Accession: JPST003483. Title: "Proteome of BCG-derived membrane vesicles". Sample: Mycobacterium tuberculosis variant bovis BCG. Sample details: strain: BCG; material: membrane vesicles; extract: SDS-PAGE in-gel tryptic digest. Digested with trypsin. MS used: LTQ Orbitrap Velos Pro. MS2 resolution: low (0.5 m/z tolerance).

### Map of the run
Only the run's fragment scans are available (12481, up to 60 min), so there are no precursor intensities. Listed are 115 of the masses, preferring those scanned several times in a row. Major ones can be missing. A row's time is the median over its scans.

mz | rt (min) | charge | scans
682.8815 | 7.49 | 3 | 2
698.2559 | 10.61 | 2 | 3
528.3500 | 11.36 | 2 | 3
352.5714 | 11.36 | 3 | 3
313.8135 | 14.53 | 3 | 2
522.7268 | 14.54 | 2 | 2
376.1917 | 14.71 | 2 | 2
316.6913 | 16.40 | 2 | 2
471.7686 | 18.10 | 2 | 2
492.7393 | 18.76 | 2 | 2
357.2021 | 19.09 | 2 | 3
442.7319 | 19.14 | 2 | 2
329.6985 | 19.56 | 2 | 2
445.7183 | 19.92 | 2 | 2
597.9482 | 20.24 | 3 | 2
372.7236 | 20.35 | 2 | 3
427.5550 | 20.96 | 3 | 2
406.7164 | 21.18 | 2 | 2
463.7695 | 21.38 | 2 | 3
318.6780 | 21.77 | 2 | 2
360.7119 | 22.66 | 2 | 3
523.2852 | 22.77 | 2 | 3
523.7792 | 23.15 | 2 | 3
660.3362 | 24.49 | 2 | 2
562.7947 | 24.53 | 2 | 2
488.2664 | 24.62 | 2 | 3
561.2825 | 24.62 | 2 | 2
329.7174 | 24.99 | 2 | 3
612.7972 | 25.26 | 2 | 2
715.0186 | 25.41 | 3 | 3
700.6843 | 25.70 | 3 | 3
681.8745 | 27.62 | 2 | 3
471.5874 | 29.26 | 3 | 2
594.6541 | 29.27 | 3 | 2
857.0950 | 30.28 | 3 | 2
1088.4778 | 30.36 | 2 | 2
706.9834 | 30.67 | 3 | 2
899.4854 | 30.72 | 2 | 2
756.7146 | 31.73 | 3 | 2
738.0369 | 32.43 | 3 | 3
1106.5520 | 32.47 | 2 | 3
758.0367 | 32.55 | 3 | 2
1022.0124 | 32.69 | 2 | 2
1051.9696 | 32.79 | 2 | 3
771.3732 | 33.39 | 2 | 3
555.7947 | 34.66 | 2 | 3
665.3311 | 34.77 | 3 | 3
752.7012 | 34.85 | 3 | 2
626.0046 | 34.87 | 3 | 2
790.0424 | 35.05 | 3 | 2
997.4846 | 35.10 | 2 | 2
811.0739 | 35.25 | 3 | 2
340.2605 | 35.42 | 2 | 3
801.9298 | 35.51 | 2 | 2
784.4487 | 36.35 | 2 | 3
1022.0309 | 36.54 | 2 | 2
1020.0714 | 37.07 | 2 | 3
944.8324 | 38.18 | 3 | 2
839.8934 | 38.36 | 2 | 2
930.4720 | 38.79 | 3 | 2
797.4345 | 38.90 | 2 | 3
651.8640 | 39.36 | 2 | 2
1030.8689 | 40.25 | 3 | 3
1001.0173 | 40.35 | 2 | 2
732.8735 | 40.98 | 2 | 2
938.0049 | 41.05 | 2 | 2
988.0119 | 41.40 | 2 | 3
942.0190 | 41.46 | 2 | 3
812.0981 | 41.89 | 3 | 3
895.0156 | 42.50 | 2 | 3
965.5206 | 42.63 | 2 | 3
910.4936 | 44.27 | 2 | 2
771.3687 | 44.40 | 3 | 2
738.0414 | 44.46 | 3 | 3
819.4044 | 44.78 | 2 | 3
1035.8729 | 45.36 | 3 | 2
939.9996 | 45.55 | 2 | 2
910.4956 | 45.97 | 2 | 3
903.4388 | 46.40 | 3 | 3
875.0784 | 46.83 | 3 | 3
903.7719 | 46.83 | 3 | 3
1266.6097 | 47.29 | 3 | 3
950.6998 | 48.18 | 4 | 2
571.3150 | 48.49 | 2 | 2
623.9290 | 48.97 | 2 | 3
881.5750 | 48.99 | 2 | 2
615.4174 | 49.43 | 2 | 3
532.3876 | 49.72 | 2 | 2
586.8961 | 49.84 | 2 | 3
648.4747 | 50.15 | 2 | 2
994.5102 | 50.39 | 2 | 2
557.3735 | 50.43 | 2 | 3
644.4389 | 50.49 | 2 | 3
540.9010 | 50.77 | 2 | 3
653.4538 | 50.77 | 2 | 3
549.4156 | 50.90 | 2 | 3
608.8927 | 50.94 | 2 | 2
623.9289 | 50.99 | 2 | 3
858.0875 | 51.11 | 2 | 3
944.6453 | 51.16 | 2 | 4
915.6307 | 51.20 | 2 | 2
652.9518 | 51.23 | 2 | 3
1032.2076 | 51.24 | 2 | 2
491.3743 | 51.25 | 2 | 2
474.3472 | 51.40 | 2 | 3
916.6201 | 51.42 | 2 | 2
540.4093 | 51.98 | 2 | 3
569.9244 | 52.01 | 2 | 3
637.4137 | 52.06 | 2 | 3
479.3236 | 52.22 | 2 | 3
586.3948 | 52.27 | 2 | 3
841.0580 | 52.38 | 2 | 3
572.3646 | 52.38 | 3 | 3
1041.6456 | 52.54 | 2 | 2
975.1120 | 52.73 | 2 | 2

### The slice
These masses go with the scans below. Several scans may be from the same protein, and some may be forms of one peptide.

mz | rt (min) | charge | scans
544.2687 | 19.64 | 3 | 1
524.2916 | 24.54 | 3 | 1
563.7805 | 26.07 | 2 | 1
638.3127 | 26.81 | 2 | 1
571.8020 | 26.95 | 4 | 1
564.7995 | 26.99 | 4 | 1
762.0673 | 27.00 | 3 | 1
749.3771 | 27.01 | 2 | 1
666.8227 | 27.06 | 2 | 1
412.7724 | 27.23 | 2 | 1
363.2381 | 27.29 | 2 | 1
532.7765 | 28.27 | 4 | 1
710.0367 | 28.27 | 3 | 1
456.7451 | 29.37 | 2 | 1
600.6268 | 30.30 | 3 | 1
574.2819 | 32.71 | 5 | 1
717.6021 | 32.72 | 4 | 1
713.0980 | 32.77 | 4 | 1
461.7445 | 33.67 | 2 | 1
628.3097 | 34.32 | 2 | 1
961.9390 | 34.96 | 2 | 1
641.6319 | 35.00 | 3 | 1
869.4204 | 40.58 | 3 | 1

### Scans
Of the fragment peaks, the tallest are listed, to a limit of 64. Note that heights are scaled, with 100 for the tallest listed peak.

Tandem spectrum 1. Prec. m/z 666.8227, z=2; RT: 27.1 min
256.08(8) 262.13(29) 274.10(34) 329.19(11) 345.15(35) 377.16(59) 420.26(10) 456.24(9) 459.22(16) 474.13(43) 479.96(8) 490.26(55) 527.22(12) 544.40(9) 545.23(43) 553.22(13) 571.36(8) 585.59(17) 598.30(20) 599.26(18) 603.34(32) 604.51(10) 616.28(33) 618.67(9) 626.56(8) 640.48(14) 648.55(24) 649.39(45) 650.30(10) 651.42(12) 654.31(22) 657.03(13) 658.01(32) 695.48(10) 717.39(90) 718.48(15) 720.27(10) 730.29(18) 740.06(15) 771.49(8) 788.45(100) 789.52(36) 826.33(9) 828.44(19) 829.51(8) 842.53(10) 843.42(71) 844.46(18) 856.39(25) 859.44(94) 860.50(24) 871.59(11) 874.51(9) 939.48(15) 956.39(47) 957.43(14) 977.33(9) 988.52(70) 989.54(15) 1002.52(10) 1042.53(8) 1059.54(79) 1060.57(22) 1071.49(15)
Identified fragments: 262.13 y2 +SR; 377.16 y3 +D; 490.26 y4 +I; 603.34 y5 +L; 717.39 y6 +N; 788.45 y7 +A; 859.44 y8 +A; 988.52 y9 +E; 1059.54 y10 +A; 274.10 b2 +[Carbamidomethyl]-TD; 345.15 b3 +A; 474.13 b4 +E; 545.23 b5 +A; 616.28 b6 +A; 730.29 b7 +N; 843.42 b8 +L; 956.39 b9 +I; 1071.49 b10 +D; 1042.53 y10-NH3; 256.08 b2-H2O; 456.24 b4-H2O; 527.22 b5-H2O; 598.30 b6-H2O; 826.33 b8-NH3; 939.48 b9-NH3; 658.01 precursor-H2O++; 604.51 y5 M+1; 718.48 y6 M+1; 789.52 y7 M+1; 844.46 b8 M+1; 860.50 y8 M+1; 957.43 b9 M+1; 989.54 y9 M+1; 1060.57 y10 M+1
Putative peptide: [Carbamidomethyl]-TDAEAANLIDSR
Estimated confidence: about even, 55%
Other candidates: TD[Carbamidomethyl]AEAANLIDSR [less likely, 15%]

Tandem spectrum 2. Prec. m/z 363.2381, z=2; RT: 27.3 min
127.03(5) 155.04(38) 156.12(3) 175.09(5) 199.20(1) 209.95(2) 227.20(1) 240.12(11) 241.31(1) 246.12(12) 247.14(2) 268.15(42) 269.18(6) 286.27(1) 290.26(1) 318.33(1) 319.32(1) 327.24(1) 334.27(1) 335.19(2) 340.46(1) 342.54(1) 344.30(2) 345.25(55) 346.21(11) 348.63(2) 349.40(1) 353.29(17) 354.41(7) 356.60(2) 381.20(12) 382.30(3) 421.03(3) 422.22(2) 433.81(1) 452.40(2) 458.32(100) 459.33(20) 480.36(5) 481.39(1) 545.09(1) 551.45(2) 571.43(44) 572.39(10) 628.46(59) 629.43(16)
Identified fragments: 175.09 y1 +R; 246.12 y2 +A; 345.25 y3 +V; 458.32 y4 +I; 571.43 y5 +I; 628.46 y6 +G; 155.04 b2 +PG; 268.15 b3 +I; 381.20 b4 +I; 480.36 b5 +V; 127.03 a2; 240.12 a3; 353.29 a4; 452.40 a5; 382.30 b4 M+1; 459.33 y4 M+1; 481.39 b5 M+1; 572.39 y5 M+1; 629.43 y6 M+1
Putative peptide: PGIIVAR
Estimated confidence: almost certain, 99%
Other candidates: none

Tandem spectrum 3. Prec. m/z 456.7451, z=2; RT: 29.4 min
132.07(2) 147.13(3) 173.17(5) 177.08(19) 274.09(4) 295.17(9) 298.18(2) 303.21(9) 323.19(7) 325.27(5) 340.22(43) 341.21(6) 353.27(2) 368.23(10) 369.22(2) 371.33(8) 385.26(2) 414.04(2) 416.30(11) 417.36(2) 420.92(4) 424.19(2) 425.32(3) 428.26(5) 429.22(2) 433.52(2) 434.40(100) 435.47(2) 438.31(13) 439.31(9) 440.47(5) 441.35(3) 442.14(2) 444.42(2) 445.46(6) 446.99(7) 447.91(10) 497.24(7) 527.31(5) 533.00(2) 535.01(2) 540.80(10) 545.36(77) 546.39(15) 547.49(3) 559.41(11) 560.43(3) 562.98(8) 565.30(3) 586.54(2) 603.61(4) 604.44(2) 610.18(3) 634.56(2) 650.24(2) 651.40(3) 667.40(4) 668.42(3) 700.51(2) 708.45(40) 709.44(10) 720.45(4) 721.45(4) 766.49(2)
Identified fragments: 147.13 y1 +K; 303.21 y3 +GV; 416.30 y4 +L; 545.36 y5 +E; 708.45 y6 +Y; 368.23 b2 +[Carbamidomethyl]-FY; 497.24 b3 +E; 667.40 b5 +LG; 766.49 b6 +V; 527.31 y5-H2O; 177.08 a1; 340.22 a2; 447.91 precursor-H2O++; 369.22 b2 M+1; 417.36 y4 M+1; 546.39 y5 M+1; 709.44 y6 M+1
Putative peptide: [Carbamidomethyl]-FYELGVK
Estimated confidence: highly likely, 85%
Other candidates: none

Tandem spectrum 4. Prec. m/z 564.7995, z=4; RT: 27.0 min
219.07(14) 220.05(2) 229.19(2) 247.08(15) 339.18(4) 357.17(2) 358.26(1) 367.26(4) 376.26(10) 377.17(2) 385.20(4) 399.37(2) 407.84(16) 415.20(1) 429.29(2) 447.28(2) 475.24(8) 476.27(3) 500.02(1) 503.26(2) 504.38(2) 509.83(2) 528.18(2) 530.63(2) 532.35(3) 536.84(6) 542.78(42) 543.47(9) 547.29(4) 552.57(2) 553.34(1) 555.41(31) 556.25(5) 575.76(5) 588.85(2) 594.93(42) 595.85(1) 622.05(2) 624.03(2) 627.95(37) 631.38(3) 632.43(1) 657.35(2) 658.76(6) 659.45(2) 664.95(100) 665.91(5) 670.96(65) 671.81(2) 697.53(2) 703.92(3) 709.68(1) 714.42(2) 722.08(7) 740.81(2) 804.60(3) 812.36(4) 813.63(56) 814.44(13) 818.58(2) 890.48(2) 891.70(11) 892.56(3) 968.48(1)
Identified fragments: 376.26 y3 +TKK; 814.44 y7; 407.84 y7++; 813.63 y14++; 542.78 y14+++; 891.70 y16++ +GV; 594.93 y16+++; 670.96 y18+++ +EV; 247.08 b2 +FV; 475.24 b4 +EV; 532.35 b5 +G; 631.38 b6 +V; 543.47 b10++; 722.08 b13++ +IED; 219.07 a2; 447.28 a4; 627.95 y17+++ or b17+++; 377.17 y3 M+1; 476.27 b4 M+1; 632.43 b6 M+1
Putative peptide: FVEVGVPGYHIEDQRPGTKK
Estimated confidence: almost certain, 99%
Other candidates: none

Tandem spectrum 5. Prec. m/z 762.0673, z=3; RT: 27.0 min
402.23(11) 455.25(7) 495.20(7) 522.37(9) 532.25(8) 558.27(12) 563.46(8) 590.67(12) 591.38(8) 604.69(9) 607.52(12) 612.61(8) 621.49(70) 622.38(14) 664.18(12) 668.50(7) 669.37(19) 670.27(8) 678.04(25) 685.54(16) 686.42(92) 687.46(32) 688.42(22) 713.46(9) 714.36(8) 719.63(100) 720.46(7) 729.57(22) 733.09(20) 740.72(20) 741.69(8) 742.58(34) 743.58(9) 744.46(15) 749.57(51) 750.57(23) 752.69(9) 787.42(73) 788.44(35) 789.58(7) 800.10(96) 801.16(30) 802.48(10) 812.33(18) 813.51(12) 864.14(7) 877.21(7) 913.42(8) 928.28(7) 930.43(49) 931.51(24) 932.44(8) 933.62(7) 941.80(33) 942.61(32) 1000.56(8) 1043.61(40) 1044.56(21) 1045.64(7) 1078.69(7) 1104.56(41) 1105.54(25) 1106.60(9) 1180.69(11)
Identified fragments: 402.23 y4; 558.27 y5 +R; 686.42 y6 +Q; 930.43 y8 +ED; 1043.61 y9 +I; 522.37 y9++; 1180.69 y10 +H; 590.67 y10++; 749.57 y13++ +PGY; 877.21 y16++ +VGV; 532.25 b4; 787.42 b7 +VGV; 1104.56 b10 +PGY; 621.49 b11++ +H; 678.04 b12++ +I; 742.58 b13++ +E; 800.10 b14++ +D; 864.14 b15++ +Q; 913.42 y8-NH3; 941.80 y17++ or b16++; 687.46 y6 M+1; 788.44 b7 M+1; 931.51 y8 M+1; 1044.56 y9 M+1; 1105.54 b10 M+1
Putative peptide: RFVEVGVPGYHIEDQRPGTK
Estimated confidence: almost certain, 99%
Other candidates: none

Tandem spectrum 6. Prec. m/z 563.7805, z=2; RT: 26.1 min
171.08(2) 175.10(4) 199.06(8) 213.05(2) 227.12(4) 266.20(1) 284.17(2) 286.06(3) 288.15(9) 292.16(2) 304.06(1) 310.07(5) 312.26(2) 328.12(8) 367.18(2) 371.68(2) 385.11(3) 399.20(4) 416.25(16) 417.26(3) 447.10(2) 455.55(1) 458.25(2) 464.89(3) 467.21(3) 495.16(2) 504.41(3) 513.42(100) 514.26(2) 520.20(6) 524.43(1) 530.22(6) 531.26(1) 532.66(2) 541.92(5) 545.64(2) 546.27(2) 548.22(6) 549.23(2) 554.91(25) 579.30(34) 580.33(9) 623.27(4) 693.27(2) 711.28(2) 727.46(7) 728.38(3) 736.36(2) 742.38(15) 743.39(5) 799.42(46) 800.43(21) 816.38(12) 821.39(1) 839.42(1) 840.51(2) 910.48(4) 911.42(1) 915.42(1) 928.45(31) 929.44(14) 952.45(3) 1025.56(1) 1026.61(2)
Identified fragments: 175.10 y1 +R; 288.15 y2 +I; 416.25 y3 +Q; 579.30 y4 +Y; 742.38 y5 +Y; 799.42 y6 +G; 928.45 y7 +E; 464.89 y7++; 513.42 y8++ +P; 199.06 b2 +TP; 328.12 b3 +E; 385.11 b4 +G; 548.22 b5 +Y; 711.28 b6 +Y; 952.45 b8 +QI; 399.20 y3-NH3; 910.48 y7-H2O; 310.07 b3-H2O; 367.18 b4-H2O; 530.22 b5-H2O; 171.08 a2; 520.20 a5; 554.91 precursor-H2O++; 417.26 y3 M+1; 531.26 b5-H2O M+1; 549.23 b5 M+1; 580.33 y4 M+1; 743.39 y5 M+1; 800.43 y6 M+1; 929.44 y7 M+1
Putative peptide: TPEGYYQIR
Estimated confidence: almost certain, 99%
Other candidates: none

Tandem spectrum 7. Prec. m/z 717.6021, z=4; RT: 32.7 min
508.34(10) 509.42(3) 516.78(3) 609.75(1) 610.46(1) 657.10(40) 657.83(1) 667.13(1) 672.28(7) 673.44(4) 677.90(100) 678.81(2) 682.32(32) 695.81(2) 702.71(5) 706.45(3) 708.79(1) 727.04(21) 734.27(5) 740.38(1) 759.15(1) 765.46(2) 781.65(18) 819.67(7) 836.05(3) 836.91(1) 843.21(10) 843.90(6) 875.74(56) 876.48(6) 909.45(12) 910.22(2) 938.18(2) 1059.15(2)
Identified fragments: 508.34 y4; 516.78 y10++; 702.71 y14++; 677.90 y19+++; 727.04 y20+++ +F; 843.21 y23+++ +AYD; 875.74 y24+++ +P; 672.28 b7-H2O; 909.45 y25+++ or b17-H2O++; 509.42 y4 M+1; 673.44 b7-H2O M+1
Putative peptide: AATPAYDFRPFIIADADTGHGGDPHVR
Estimated confidence: almost certain, 99%
Other candidates: none

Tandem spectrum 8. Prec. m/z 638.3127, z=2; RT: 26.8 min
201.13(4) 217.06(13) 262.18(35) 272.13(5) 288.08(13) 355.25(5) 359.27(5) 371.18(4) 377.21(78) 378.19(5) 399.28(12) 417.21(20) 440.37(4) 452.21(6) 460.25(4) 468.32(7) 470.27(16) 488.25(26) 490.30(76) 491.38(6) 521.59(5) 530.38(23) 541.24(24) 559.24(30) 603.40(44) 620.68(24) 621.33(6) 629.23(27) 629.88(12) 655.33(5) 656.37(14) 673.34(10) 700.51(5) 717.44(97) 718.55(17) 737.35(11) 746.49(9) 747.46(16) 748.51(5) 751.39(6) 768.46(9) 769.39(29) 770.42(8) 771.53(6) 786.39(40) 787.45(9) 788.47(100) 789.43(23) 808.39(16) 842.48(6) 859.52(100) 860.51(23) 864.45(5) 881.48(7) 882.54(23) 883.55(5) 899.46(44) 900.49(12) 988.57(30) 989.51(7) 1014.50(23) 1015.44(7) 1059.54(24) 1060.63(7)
Identified fragments: 262.18 y2 +SR; 377.21 y3 +D; 490.30 y4 +I; 603.40 y5 +L; 717.44 y6 +N; 788.47 y7 +A; 859.52 y8 +A; 988.57 y9 +E; 1059.54 y10 +A; 530.38 y10++; 217.06 b2 +TD; 288.08 b3 +A; 417.21 b4 +E; 488.25 b5 +A; 559.24 b6 +A; 673.34 b7 +N; 786.39 b8 +L; 899.46 b9 +I; 1014.50 b10 +D; 842.48 y8-NH3; 399.28 b4-H2O; 470.27 b5-H2O; 541.24 b6-H2O; 655.33 b7-H2O; 656.37 b7-NH3; 768.46 b8-H2O; 769.39 b8-NH3; 881.48 b9-H2O; 882.54 b9-NH3; 460.25 a5; 629.23 precursor-H2O++; 378.19 y3 M+1; 491.38 y4 M+1; 718.55 y6 M+1; 787.45 b8 M+1; 789.43 y7 M+1; 860.51 y8 M+1; 883.55 b9-NH3 M+1; 900.49 b9 M+1; 989.51 y9 M+1; 1015.44 b10 M+1; 1060.63 y10 M+1
Putative peptide: TDAEAANLIDSR
Estimated confidence: almost certain, 99%
Other candidates: none

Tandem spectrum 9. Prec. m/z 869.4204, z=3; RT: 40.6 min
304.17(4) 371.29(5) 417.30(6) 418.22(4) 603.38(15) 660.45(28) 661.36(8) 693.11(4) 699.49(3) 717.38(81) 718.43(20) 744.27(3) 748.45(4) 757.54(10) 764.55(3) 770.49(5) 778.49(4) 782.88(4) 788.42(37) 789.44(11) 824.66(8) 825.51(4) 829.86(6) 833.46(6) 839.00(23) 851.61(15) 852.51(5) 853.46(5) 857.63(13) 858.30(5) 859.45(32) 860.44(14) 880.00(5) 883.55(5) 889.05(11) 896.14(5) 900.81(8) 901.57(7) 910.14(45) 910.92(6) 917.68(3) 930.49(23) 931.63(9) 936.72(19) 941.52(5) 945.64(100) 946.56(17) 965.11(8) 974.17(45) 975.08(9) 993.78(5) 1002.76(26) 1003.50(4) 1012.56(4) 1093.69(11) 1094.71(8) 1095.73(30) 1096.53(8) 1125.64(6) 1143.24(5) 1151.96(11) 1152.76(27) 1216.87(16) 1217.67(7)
Identified fragments: 304.17 y2 +ER; 417.30 y3 +L; 603.38 y4 +W; 660.45 y5 +G; 717.38 y6 +G; 788.42 y7 +A; 859.45 y8 +A; 930.49 y9 +A; 1093.69 y10 +Y; 833.46 y16++; 778.49 b7; 941.52 b8 +Y; 1012.56 b9 +A; 1125.64 b10 +L; 757.54 b14++; 839.00 b15++ +Y; 910.14 b17++ +AA; 945.64 b18++ +A; 974.17 b19++ +G; 1002.76 b20++ +G; 1095.73 b21++ +W; 1151.96 b22++ +L; 1216.87 b23++ +E; 770.49 y7-H2O; 748.45 b14-H2O++; 829.86 b15-H2O++; 965.11 b19-H2O++; 661.36 y5 M+1; 718.43 y6 M+1; 789.44 y7 M+1; 860.44 y8 M+1; 931.63 y9 M+1; 1094.71 y10 M+1
Putative peptide: ELN[Deamidated]GHLLYALGDSEYAAAGGWLER
Estimated confidence: highly likely, 90%
Other candidates: none

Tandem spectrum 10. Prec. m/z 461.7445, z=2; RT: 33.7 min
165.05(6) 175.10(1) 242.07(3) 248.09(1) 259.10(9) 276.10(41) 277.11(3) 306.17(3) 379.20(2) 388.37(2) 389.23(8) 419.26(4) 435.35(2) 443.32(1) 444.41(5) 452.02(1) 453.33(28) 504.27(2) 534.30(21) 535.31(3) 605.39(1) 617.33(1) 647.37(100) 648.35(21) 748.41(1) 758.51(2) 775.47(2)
Identified fragments: 175.10 y1 +R; 306.17 y2 +M; 419.26 y3 +I; 534.30 y4 +D; 647.37 y5 +L; 775.47 y6 +Q; 388.37 y6++; 276.10 b2 +FQ; 389.23 b3 +L; 504.27 b4 +D; 617.33 b5 +I; 748.41 b6 +M; 758.51 y6-NH3; 379.20 y6-H2O++; 259.10 b2-NH3; 535.31 y4 M+1; 648.35 y5 M+1
Putative peptide: FQLDIMR
Estimated confidence: almost certain, 99%
Other candidates: none

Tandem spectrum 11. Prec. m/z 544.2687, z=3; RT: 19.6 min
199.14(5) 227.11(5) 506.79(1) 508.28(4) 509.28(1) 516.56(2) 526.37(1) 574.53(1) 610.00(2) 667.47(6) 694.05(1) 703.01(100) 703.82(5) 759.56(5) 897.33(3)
Identified fragments: 508.28 y4; 610.00 y12++; 667.47 y13++ +D; 703.01 y14++ +A; 759.56 y15++ +I; 227.11 b2 +II; 199.14 a2; 509.28 y4 M+1
Putative peptide: IIADADTGHGGDPHVR
Estimated confidence: highly likely, 90%
Other candidates: none

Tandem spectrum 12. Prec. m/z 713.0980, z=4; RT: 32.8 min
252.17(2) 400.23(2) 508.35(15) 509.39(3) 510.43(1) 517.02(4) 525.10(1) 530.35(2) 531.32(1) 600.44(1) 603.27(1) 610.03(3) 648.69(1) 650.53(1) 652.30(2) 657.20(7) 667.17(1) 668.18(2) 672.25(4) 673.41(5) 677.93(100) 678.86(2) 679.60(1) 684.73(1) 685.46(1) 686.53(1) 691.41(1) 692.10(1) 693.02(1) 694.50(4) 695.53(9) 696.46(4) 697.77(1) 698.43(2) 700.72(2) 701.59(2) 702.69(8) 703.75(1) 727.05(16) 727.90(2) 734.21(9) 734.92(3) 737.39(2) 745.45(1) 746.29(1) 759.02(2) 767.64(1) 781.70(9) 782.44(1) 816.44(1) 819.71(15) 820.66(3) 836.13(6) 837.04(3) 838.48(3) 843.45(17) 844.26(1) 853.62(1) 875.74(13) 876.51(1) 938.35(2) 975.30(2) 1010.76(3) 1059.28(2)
Identified fragments: 508.35 y4; 737.39 y7 +GGD; 517.02 y10++ +TGH; 610.03 y12++ +AD; 677.93 y19+++; 727.05 y20+++ +F; 819.71 y22+++ +YD; 875.74 y24+++ +PA; 672.25 b7; 759.02 b14++; 781.70 b23+++; 509.39 y4 M+1
Putative peptide: AAT[Dehydrated]PAYDFRPFIIADADTGHGGDPHVR
Estimated confidence: about even, 45%
Other candidates: AATPAYD[Dehydrated]FRPFIIADADTGHGGDPHVR [less likely, 35%]

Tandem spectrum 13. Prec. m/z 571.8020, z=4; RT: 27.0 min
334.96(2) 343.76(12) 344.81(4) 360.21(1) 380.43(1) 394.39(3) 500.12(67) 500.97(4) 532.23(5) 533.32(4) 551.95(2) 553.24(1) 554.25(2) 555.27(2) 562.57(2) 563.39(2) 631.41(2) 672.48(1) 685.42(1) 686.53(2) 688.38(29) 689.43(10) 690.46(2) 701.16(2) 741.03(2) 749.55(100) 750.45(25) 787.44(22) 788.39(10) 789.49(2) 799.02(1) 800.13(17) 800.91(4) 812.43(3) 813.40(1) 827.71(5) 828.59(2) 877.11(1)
Same neutral mass as scan 5, at another charge and at about the same time. Shared peaks include that scan's b4, b7, b14++ and y13++.
Identified fragments: 343.76 y6++; 749.55 y13++; 500.12 y13+++; 827.71 y15++ +GV; 532.23 b4; 631.41 b5 +V; 688.38 b6 +G; 787.44 b7 +V; 800.13 b14++; 689.43 b6 M+1; 788.39 b7 M+1
Putative peptide: RFVEVGVPGYHIEDQRPGTK
Estimated confidence: highly likely, 90%
Other candidates: none

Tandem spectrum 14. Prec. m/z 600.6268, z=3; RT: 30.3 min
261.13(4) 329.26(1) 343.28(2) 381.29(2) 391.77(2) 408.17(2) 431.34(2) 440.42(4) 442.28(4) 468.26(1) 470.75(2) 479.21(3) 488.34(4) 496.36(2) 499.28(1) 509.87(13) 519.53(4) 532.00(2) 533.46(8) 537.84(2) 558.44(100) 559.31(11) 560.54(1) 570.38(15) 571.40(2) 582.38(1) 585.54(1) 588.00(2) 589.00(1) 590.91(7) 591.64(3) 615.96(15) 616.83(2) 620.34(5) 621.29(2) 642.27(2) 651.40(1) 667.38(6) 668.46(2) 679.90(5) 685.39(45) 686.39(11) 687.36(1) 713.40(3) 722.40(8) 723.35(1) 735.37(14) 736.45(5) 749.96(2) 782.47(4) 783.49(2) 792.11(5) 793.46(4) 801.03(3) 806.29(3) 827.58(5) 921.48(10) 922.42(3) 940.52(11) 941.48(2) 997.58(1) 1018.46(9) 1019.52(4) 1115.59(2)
Identified fragments: 620.34 y5; 735.37 y6 +D; 921.48 y7 +W; 1018.46 y8 +P; 509.87 y8++; 1115.59 y9 +P; 558.44 y9++; 615.96 y10++ +D; 679.90 y12++ +GA; 801.03 y14++ +EL; 570.38 b6; 685.39 b7 +D; 782.47 b8 +P; 391.77 b8++; 440.42 b9++ +P; 533.46 b10++ +W; 590.91 b11++ +D; 827.58 b15++; 667.38 b7-H2O; 571.40 b6 M+1; 621.29 y5 M+1; 668.46 b7-H2O M+1; 686.39 b7 M+1; 783.49 b8 M+1; 922.42 y7 M+1; 1019.52 y8 M+1
Putative peptide: AKELGADPPWDC[Carbamidomethyl]ELAK
Estimated confidence: almost certain, 99%
Other candidates: none

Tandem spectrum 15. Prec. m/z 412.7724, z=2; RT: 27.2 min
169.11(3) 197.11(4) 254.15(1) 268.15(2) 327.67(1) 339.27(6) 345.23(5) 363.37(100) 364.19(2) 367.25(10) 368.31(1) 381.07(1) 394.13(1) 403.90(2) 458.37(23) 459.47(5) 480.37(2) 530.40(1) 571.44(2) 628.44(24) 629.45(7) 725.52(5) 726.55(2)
Compared with scan 2, the neutral mass is about 99.07 Da heavier. Recurring here: scan 2's y3, y4, y5 and y6. Shifted by that mass: scan 2's b2 to 254.15 (b3 here), b3 to 367.25 (b4 here), b4 to 480.37 (b5 here).
Identified fragments: 345.23 y3 +VAR; 458.37 y4 +I; 571.44 y5 +I; 628.44 y6 +G; 725.52 y7 +P; 363.37 y7++; 197.11 b2 +VP; 254.15 b3 +G; 367.25 b4 +I; 480.37 b5 +I; 169.11 a2; 339.27 a4; 368.31 b4 M+1; 459.47 y4 M+1; 629.45 y6 M+1; 726.55 y7 M+1
Putative peptide: VPGIIVAR
Estimated confidence: almost certain, 99%
Other candidates: none

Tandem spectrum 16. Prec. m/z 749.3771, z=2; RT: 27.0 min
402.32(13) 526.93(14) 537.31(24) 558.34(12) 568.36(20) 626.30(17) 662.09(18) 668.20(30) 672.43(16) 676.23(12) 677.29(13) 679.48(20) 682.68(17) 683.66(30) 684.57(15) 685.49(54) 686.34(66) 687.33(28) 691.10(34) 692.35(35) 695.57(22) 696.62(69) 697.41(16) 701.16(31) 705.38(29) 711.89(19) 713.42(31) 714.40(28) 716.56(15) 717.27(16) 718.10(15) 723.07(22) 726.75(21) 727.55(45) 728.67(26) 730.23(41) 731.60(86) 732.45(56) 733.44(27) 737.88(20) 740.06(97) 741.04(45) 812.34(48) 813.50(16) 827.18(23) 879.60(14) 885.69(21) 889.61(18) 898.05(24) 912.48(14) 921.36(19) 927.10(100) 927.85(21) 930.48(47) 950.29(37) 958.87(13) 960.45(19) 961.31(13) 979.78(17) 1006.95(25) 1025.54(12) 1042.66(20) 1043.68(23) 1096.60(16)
Compared with scan 5, the neutral mass is about 786.44 Da lighter. The peaks in common include scan 5's y4, y5, y6, y8 and y9.
Identified fragments: 402.32 y4; 558.34 y5 +R; 686.34 y6 +Q; 930.48 y8 +ED; 1043.68 y9 +I; 672.43 y11++ +YH; 701.16 y12++ +G; 568.36 b5; 812.34 b7 +ED; 1096.60 b9 +QR; 1025.54 y9-H2O; 912.48 y8-H2O or a8; 740.06 precursor-H2O++; 687.33 y6 M+1; 813.50 b7 M+1
Putative peptide: PGYHIEDQRPGTK
Estimated confidence: almost certain, 98%
Other candidates: none

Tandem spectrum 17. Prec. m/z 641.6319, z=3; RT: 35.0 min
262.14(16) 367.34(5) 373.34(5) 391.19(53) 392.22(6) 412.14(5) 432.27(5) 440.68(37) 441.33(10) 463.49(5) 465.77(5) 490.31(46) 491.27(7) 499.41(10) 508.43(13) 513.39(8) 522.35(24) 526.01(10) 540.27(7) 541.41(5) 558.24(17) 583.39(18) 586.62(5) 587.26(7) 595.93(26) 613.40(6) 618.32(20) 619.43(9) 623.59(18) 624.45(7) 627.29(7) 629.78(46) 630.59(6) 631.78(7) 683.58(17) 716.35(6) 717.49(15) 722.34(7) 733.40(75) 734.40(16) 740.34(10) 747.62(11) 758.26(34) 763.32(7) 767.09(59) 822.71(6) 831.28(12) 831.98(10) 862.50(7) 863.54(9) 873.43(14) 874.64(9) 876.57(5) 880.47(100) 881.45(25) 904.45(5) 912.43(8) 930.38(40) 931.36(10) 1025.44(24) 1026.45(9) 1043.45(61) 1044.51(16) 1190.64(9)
Identified fragments: 262.14 y2 +SR; 391.19 y3 +E; 490.31 y4 +V; 618.32 y5 +Q; 733.40 y6 +D; 367.34 y6++; 880.47 y7 +F; 440.68 y7++; 526.01 y9++ +GI; 583.39 y10++ +D; 683.58 y12++ +SI; 747.62 y13++ +Q; 558.24 b5; 758.26 b7 +SI; 873.43 b8 +D; 930.38 b9 +G; 465.77 b9++; 1043.45 b10 +I; 522.35 b10++; 1190.64 b11 +F; 595.93 b11++; 717.49 b13++ +DQ; 767.09 b14++ +V; 716.35 y6-NH3; 862.50 y7-H2O; 412.14 b4-H2O; 540.27 b5-H2O; 627.29 b6-H2O; 740.34 b7-H2O; 912.43 b9-H2O; 1025.44 b10-H2O; 513.39 b10-H2O++; 392.22 y3 M+1; 491.27 y4 M+1; 619.43 y5 M+1; 734.40 y6 M+1; 881.45 y7 M+1; 931.36 b9 M+1; 1026.45 b10-H2O M+1; 1044.51 b10 M+1
Putative peptide: EDGQQSIDGIFDQVESR
Estimated confidence: almost certain, 99%
Other candidates: none

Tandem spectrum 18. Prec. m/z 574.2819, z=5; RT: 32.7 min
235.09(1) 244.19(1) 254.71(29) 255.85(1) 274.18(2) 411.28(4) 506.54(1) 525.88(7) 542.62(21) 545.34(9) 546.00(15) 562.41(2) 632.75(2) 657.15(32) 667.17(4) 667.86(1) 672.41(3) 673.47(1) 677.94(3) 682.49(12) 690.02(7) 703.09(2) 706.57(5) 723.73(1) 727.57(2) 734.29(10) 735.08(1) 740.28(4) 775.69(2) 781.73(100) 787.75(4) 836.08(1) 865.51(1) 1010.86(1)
Identified fragments: 274.18 y2 +VR; 411.28 y3 +H; 254.71 y4++ +P; 703.09 y14++; 677.94 y19+++; 546.00 b10++; 672.41 b7-H2O; 781.73 b23-H2O+++ or b23-NH3+++; 673.47 b7-H2O M+1
Putative peptide: AATPAYDFRPFIIADADTGHGGDPHVR
Estimated confidence: highly likely, 90%
Other candidates: none

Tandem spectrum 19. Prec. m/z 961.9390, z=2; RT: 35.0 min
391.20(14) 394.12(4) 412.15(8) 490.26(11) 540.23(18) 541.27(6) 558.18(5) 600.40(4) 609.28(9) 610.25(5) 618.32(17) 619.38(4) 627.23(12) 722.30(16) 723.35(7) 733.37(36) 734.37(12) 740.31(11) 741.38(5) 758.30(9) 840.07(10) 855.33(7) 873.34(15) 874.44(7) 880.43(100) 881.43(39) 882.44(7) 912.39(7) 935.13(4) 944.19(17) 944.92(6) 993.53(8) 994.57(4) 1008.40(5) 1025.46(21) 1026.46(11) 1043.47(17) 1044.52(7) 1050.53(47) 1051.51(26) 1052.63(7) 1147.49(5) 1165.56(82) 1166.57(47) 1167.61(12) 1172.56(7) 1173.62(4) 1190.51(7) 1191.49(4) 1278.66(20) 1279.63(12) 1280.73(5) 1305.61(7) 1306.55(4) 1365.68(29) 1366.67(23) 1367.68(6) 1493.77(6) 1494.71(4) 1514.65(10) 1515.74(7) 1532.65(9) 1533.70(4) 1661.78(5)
The same neutral mass as scan 17, in a different charge state and at about the same time. Shared peaks include that scan's b8, b10, b11, y3, y4, y5, y6 and y7.
Identified fragments: 391.20 y3 +ESR; 490.26 y4 +V; 618.32 y5 +Q; 733.37 y6 +D; 880.43 y7 +F; 993.53 y8 +I; 1050.53 y9 +G; 1165.56 y10 +D; 1278.66 y11 +I; 1365.68 y12 +S; 1493.77 y13 +Q; 840.07 y15++ +GQ; 558.18 b5; 758.30 b7 +SI; 873.34 b8 +D; 1043.47 b10 +GI; 1190.51 b11 +F; 1305.61 b12 +D; 1532.65 b14 +QV; 600.40 y5-H2O; 1147.49 y10-H2O; 412.15 b4-H2O; 540.23 b5-H2O; 627.23 b6-H2O; 740.31 b7-H2O; 855.33 b8-H2O; 912.39 b9-H2O; 1025.46 b10-H2O; 1172.56 b11-H2O; 1514.65 b14-H2O; 619.38 y5 M+1; 734.37 y6 M+1; 874.44 b8 M+1; 881.43 y7 M+1; 994.57 y8 M+1; 1044.52 b10 M+1; 1051.51 y9 M+1; 1166.57 y10 M+1; 1191.49 b11 M+1; 1279.63 y11 M+1; 1306.55 b12 M+1; 1366.67 y12 M+1; 1494.71 y13 M+1; 1533.70 b14 M+1
Putative peptide: EDGQQSIDGIFDQVESR
Estimated confidence: almost certain, 99%
Other candidates: none

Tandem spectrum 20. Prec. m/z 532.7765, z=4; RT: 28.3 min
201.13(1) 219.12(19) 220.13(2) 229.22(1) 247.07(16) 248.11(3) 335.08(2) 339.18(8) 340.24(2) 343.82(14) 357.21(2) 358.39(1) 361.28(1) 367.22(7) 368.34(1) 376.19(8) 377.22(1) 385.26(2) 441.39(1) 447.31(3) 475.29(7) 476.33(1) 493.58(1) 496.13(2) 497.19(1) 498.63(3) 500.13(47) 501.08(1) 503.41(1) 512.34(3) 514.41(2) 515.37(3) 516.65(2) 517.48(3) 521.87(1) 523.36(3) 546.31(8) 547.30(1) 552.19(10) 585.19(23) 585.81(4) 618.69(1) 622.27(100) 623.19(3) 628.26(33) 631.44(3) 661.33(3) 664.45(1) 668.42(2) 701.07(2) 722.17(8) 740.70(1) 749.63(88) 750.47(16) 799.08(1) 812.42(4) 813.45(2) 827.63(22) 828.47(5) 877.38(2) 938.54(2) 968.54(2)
Against scan 4, the neutral mass is about 128.09 Da lighter. The peaks in common include that scan's b2, b4, b6 and b13++. Moved by the same mass, divided by the ion's charge: scan 4's y7++ to 343.82 (y6++ here), y14++ to 749.63 (y13++ here), y14+++ to 500.13 (y13+++ here), y16++ to 827.63 (y15++ here), y16+++ to 552.19 (y15+++ here).
Identified fragments: 343.82 y6++; 749.63 y13++; 500.13 y13+++; 827.63 y15++ +GV; 552.19 y15+++; 585.19 y16+++ +V; 628.26 y17+++ +E; 247.07 b2 +FV; 376.19 b3 +E; 475.29 b4 +V; 631.44 b6 +GV; 722.17 b13++; 385.26 y4-NH3; 219.12 a2; 447.31 a4; 377.22 b3 M+1; 476.33 b4 M+1
Putative peptide: FVEVGVPGYHIEDQRPGTK
Estimated confidence: almost certain, 99%
Other candidates: none

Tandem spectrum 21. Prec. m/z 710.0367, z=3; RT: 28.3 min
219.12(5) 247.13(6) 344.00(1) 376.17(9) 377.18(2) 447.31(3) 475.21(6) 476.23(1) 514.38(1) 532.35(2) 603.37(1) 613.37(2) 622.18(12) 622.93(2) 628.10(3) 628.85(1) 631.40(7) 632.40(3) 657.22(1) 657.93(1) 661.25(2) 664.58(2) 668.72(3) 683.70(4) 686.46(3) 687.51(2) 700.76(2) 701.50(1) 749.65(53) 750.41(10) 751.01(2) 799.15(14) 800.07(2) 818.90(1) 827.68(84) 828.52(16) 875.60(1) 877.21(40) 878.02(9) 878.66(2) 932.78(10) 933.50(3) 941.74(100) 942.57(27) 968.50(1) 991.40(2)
Same neutral mass as scan 20, at another charge and at about the same time. Shared peaks include that scan's b2, b3, b4, b6, y13++ and y15++.
Identified fragments: 686.46 y6; 700.76 y12++; 749.65 y13++ +P; 799.15 y14++ +V; 827.68 y15++ +G; 877.21 y16++ +V; 941.74 y17++ +E; 247.13 b2 +FV; 376.17 b3 +E; 475.21 b4 +V; 532.35 b5 +G; 631.40 b6 +V; 219.12 a2; 447.31 a4; 377.18 b3 M+1; 476.23 b4 M+1; 632.40 b6 M+1; 687.51 y6 M+1
Putative peptide: FVEVGVPGYHIEDQRPGTK
Estimated confidence: almost certain, 99%
Other candidates: none

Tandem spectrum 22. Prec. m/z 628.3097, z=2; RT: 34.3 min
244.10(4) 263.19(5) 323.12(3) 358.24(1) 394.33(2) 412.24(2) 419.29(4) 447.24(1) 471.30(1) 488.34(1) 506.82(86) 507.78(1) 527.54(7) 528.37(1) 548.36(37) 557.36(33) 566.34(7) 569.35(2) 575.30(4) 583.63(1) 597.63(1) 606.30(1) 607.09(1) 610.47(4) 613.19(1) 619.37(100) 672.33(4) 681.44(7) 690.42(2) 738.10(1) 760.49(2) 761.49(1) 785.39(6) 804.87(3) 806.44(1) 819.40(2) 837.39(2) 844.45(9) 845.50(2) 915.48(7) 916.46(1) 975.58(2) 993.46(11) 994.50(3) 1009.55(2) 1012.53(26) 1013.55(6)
Identified fragments: 263.19 y2 +PF; 419.29 y3 +R; 566.34 y4 +F; 681.44 y5 +D; 844.45 y6 +Y; 915.48 y7 +A; 1012.53 y8 +P; 506.82 y8++; 244.10 b3 +AAT; 575.30 b6 +PAY; 993.46 b9 +DFR; 548.36 y4-H2O; 323.12 b4-H2O; 672.33 b7-H2O; 557.36 y9++ or b6-H2O; 619.37 precursor-H2O++; 845.50 y6 M+1; 916.46 y7 M+1; 1013.55 y8 M+1
Putative peptide: AATPAYDFRPF
Estimated confidence: almost certain, 99%
Other candidates: none

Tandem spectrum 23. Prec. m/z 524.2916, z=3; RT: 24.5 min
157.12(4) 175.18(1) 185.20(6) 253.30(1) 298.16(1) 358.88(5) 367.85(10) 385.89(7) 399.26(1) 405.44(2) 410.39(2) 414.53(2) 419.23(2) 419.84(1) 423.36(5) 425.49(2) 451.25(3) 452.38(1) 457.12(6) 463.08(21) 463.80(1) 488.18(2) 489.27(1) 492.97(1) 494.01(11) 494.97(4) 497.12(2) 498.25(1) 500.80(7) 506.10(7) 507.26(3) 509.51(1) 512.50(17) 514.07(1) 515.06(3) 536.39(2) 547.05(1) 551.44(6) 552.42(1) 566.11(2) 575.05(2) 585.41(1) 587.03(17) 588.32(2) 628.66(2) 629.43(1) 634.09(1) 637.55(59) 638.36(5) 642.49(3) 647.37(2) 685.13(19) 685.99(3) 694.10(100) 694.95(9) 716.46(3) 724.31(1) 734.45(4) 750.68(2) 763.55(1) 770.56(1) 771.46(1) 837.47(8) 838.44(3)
Identified fragments: 451.25 y3 +YLR; 588.32 y4 +H; 716.46 y5 +Q; 358.88 y5++; 494.01 y7++ +RN; 551.44 y8++ +D; 367.85 y8+++; 587.03 y9++ +A; 637.55 y10++ +T; 694.10 y11++ +L; 463.08 y11+++; 750.68 y12++ +L; 185.20 b2 +AL; 642.49 b11++; 685.13 y11-H2O++; 837.47 b8-H2O; 452.38 y3 M+1
Putative peptide: ALLTADRNQHYLR
Estimated confidence: highly likely, 90%
Other candidates: none

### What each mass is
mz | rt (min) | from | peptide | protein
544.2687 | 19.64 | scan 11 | IIADADTGHGGDPHVR | icl2
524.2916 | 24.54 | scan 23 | ALLTADRNQHYLR | icl2 (or a close relative)
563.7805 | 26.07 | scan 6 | TPEGYYQIR | icl2 (or a close relative)
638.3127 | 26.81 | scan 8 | TDAEAANLIDSR | icl2 (or a close relative)
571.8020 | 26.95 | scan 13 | RFVEVGVPGYHIEDQRPGTK | icl2 (or a close relative)
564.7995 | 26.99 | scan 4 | FVEVGVPGYHIEDQRPGTKK | icl2 (or a close relative)
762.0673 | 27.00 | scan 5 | RFVEVGVPGYHIEDQRPGTK | icl2 (or a close relative)
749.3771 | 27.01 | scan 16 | PGYHIEDQRPGTK | icl2 (or a close relative)
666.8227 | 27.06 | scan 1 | [Carbamidomethyl]-TDAEAANLIDSR (uncertain) | icl2 (or a close relative), if the peptide is right
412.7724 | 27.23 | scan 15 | VPGIIVAR | icl2 (or a close relative)
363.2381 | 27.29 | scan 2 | PGIIVAR | icl2 (or a close relative)
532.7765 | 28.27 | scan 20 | FVEVGVPGYHIEDQRPGTK | icl2 (or a close relative)
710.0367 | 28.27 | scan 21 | FVEVGVPGYHIEDQRPGTK | icl2 (or a close relative)
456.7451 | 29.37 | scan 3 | [Carbamidomethyl]-FYELGVK | icl2
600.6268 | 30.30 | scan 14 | AKELGADPPWDC[Carbamidomethyl]ELAK | icl2 (or a close relative)
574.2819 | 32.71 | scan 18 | AATPAYDFRPFIIADADTGHGGDPHVR | icl2
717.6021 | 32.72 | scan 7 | AATPAYDFRPFIIADADTGHGGDPHVR | icl2
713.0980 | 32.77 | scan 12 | AAT[Dehydrated]PAYDFRPFIIADADTGHGGDPHVR (only a guess) | icl2, if the peptide is right
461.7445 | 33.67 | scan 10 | FQLDIMR | icl2 (or a close relative)
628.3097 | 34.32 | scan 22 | AATPAYDFRPF | icl2 (or a close relative)
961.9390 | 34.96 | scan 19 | EDGQQSIDGIFDQVESR | icl2
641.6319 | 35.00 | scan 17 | EDGQQSIDGIFDQVESR | icl2
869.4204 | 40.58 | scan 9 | ELN[Deamidated]GHLLYALGDSEYAAAGGWLER | icl2

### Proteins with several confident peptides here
- Scans 2, 3, 4, 5, 6, 7, 8, 9, 10, 11, 13, 14, 15, 16, 17, 18, 19, 20, 21, 22 and 23: 17 peptides of Isocitrate lyase 2 (icl2, Q8VJU4). These scans cover residues 142-154, 163-189, 194-214, 238-264, 295-325, 341-357 and 412-436 of its 766 residues. 12 of the peptides could also come from a close relative. Scans 1 and 12 may belong here too.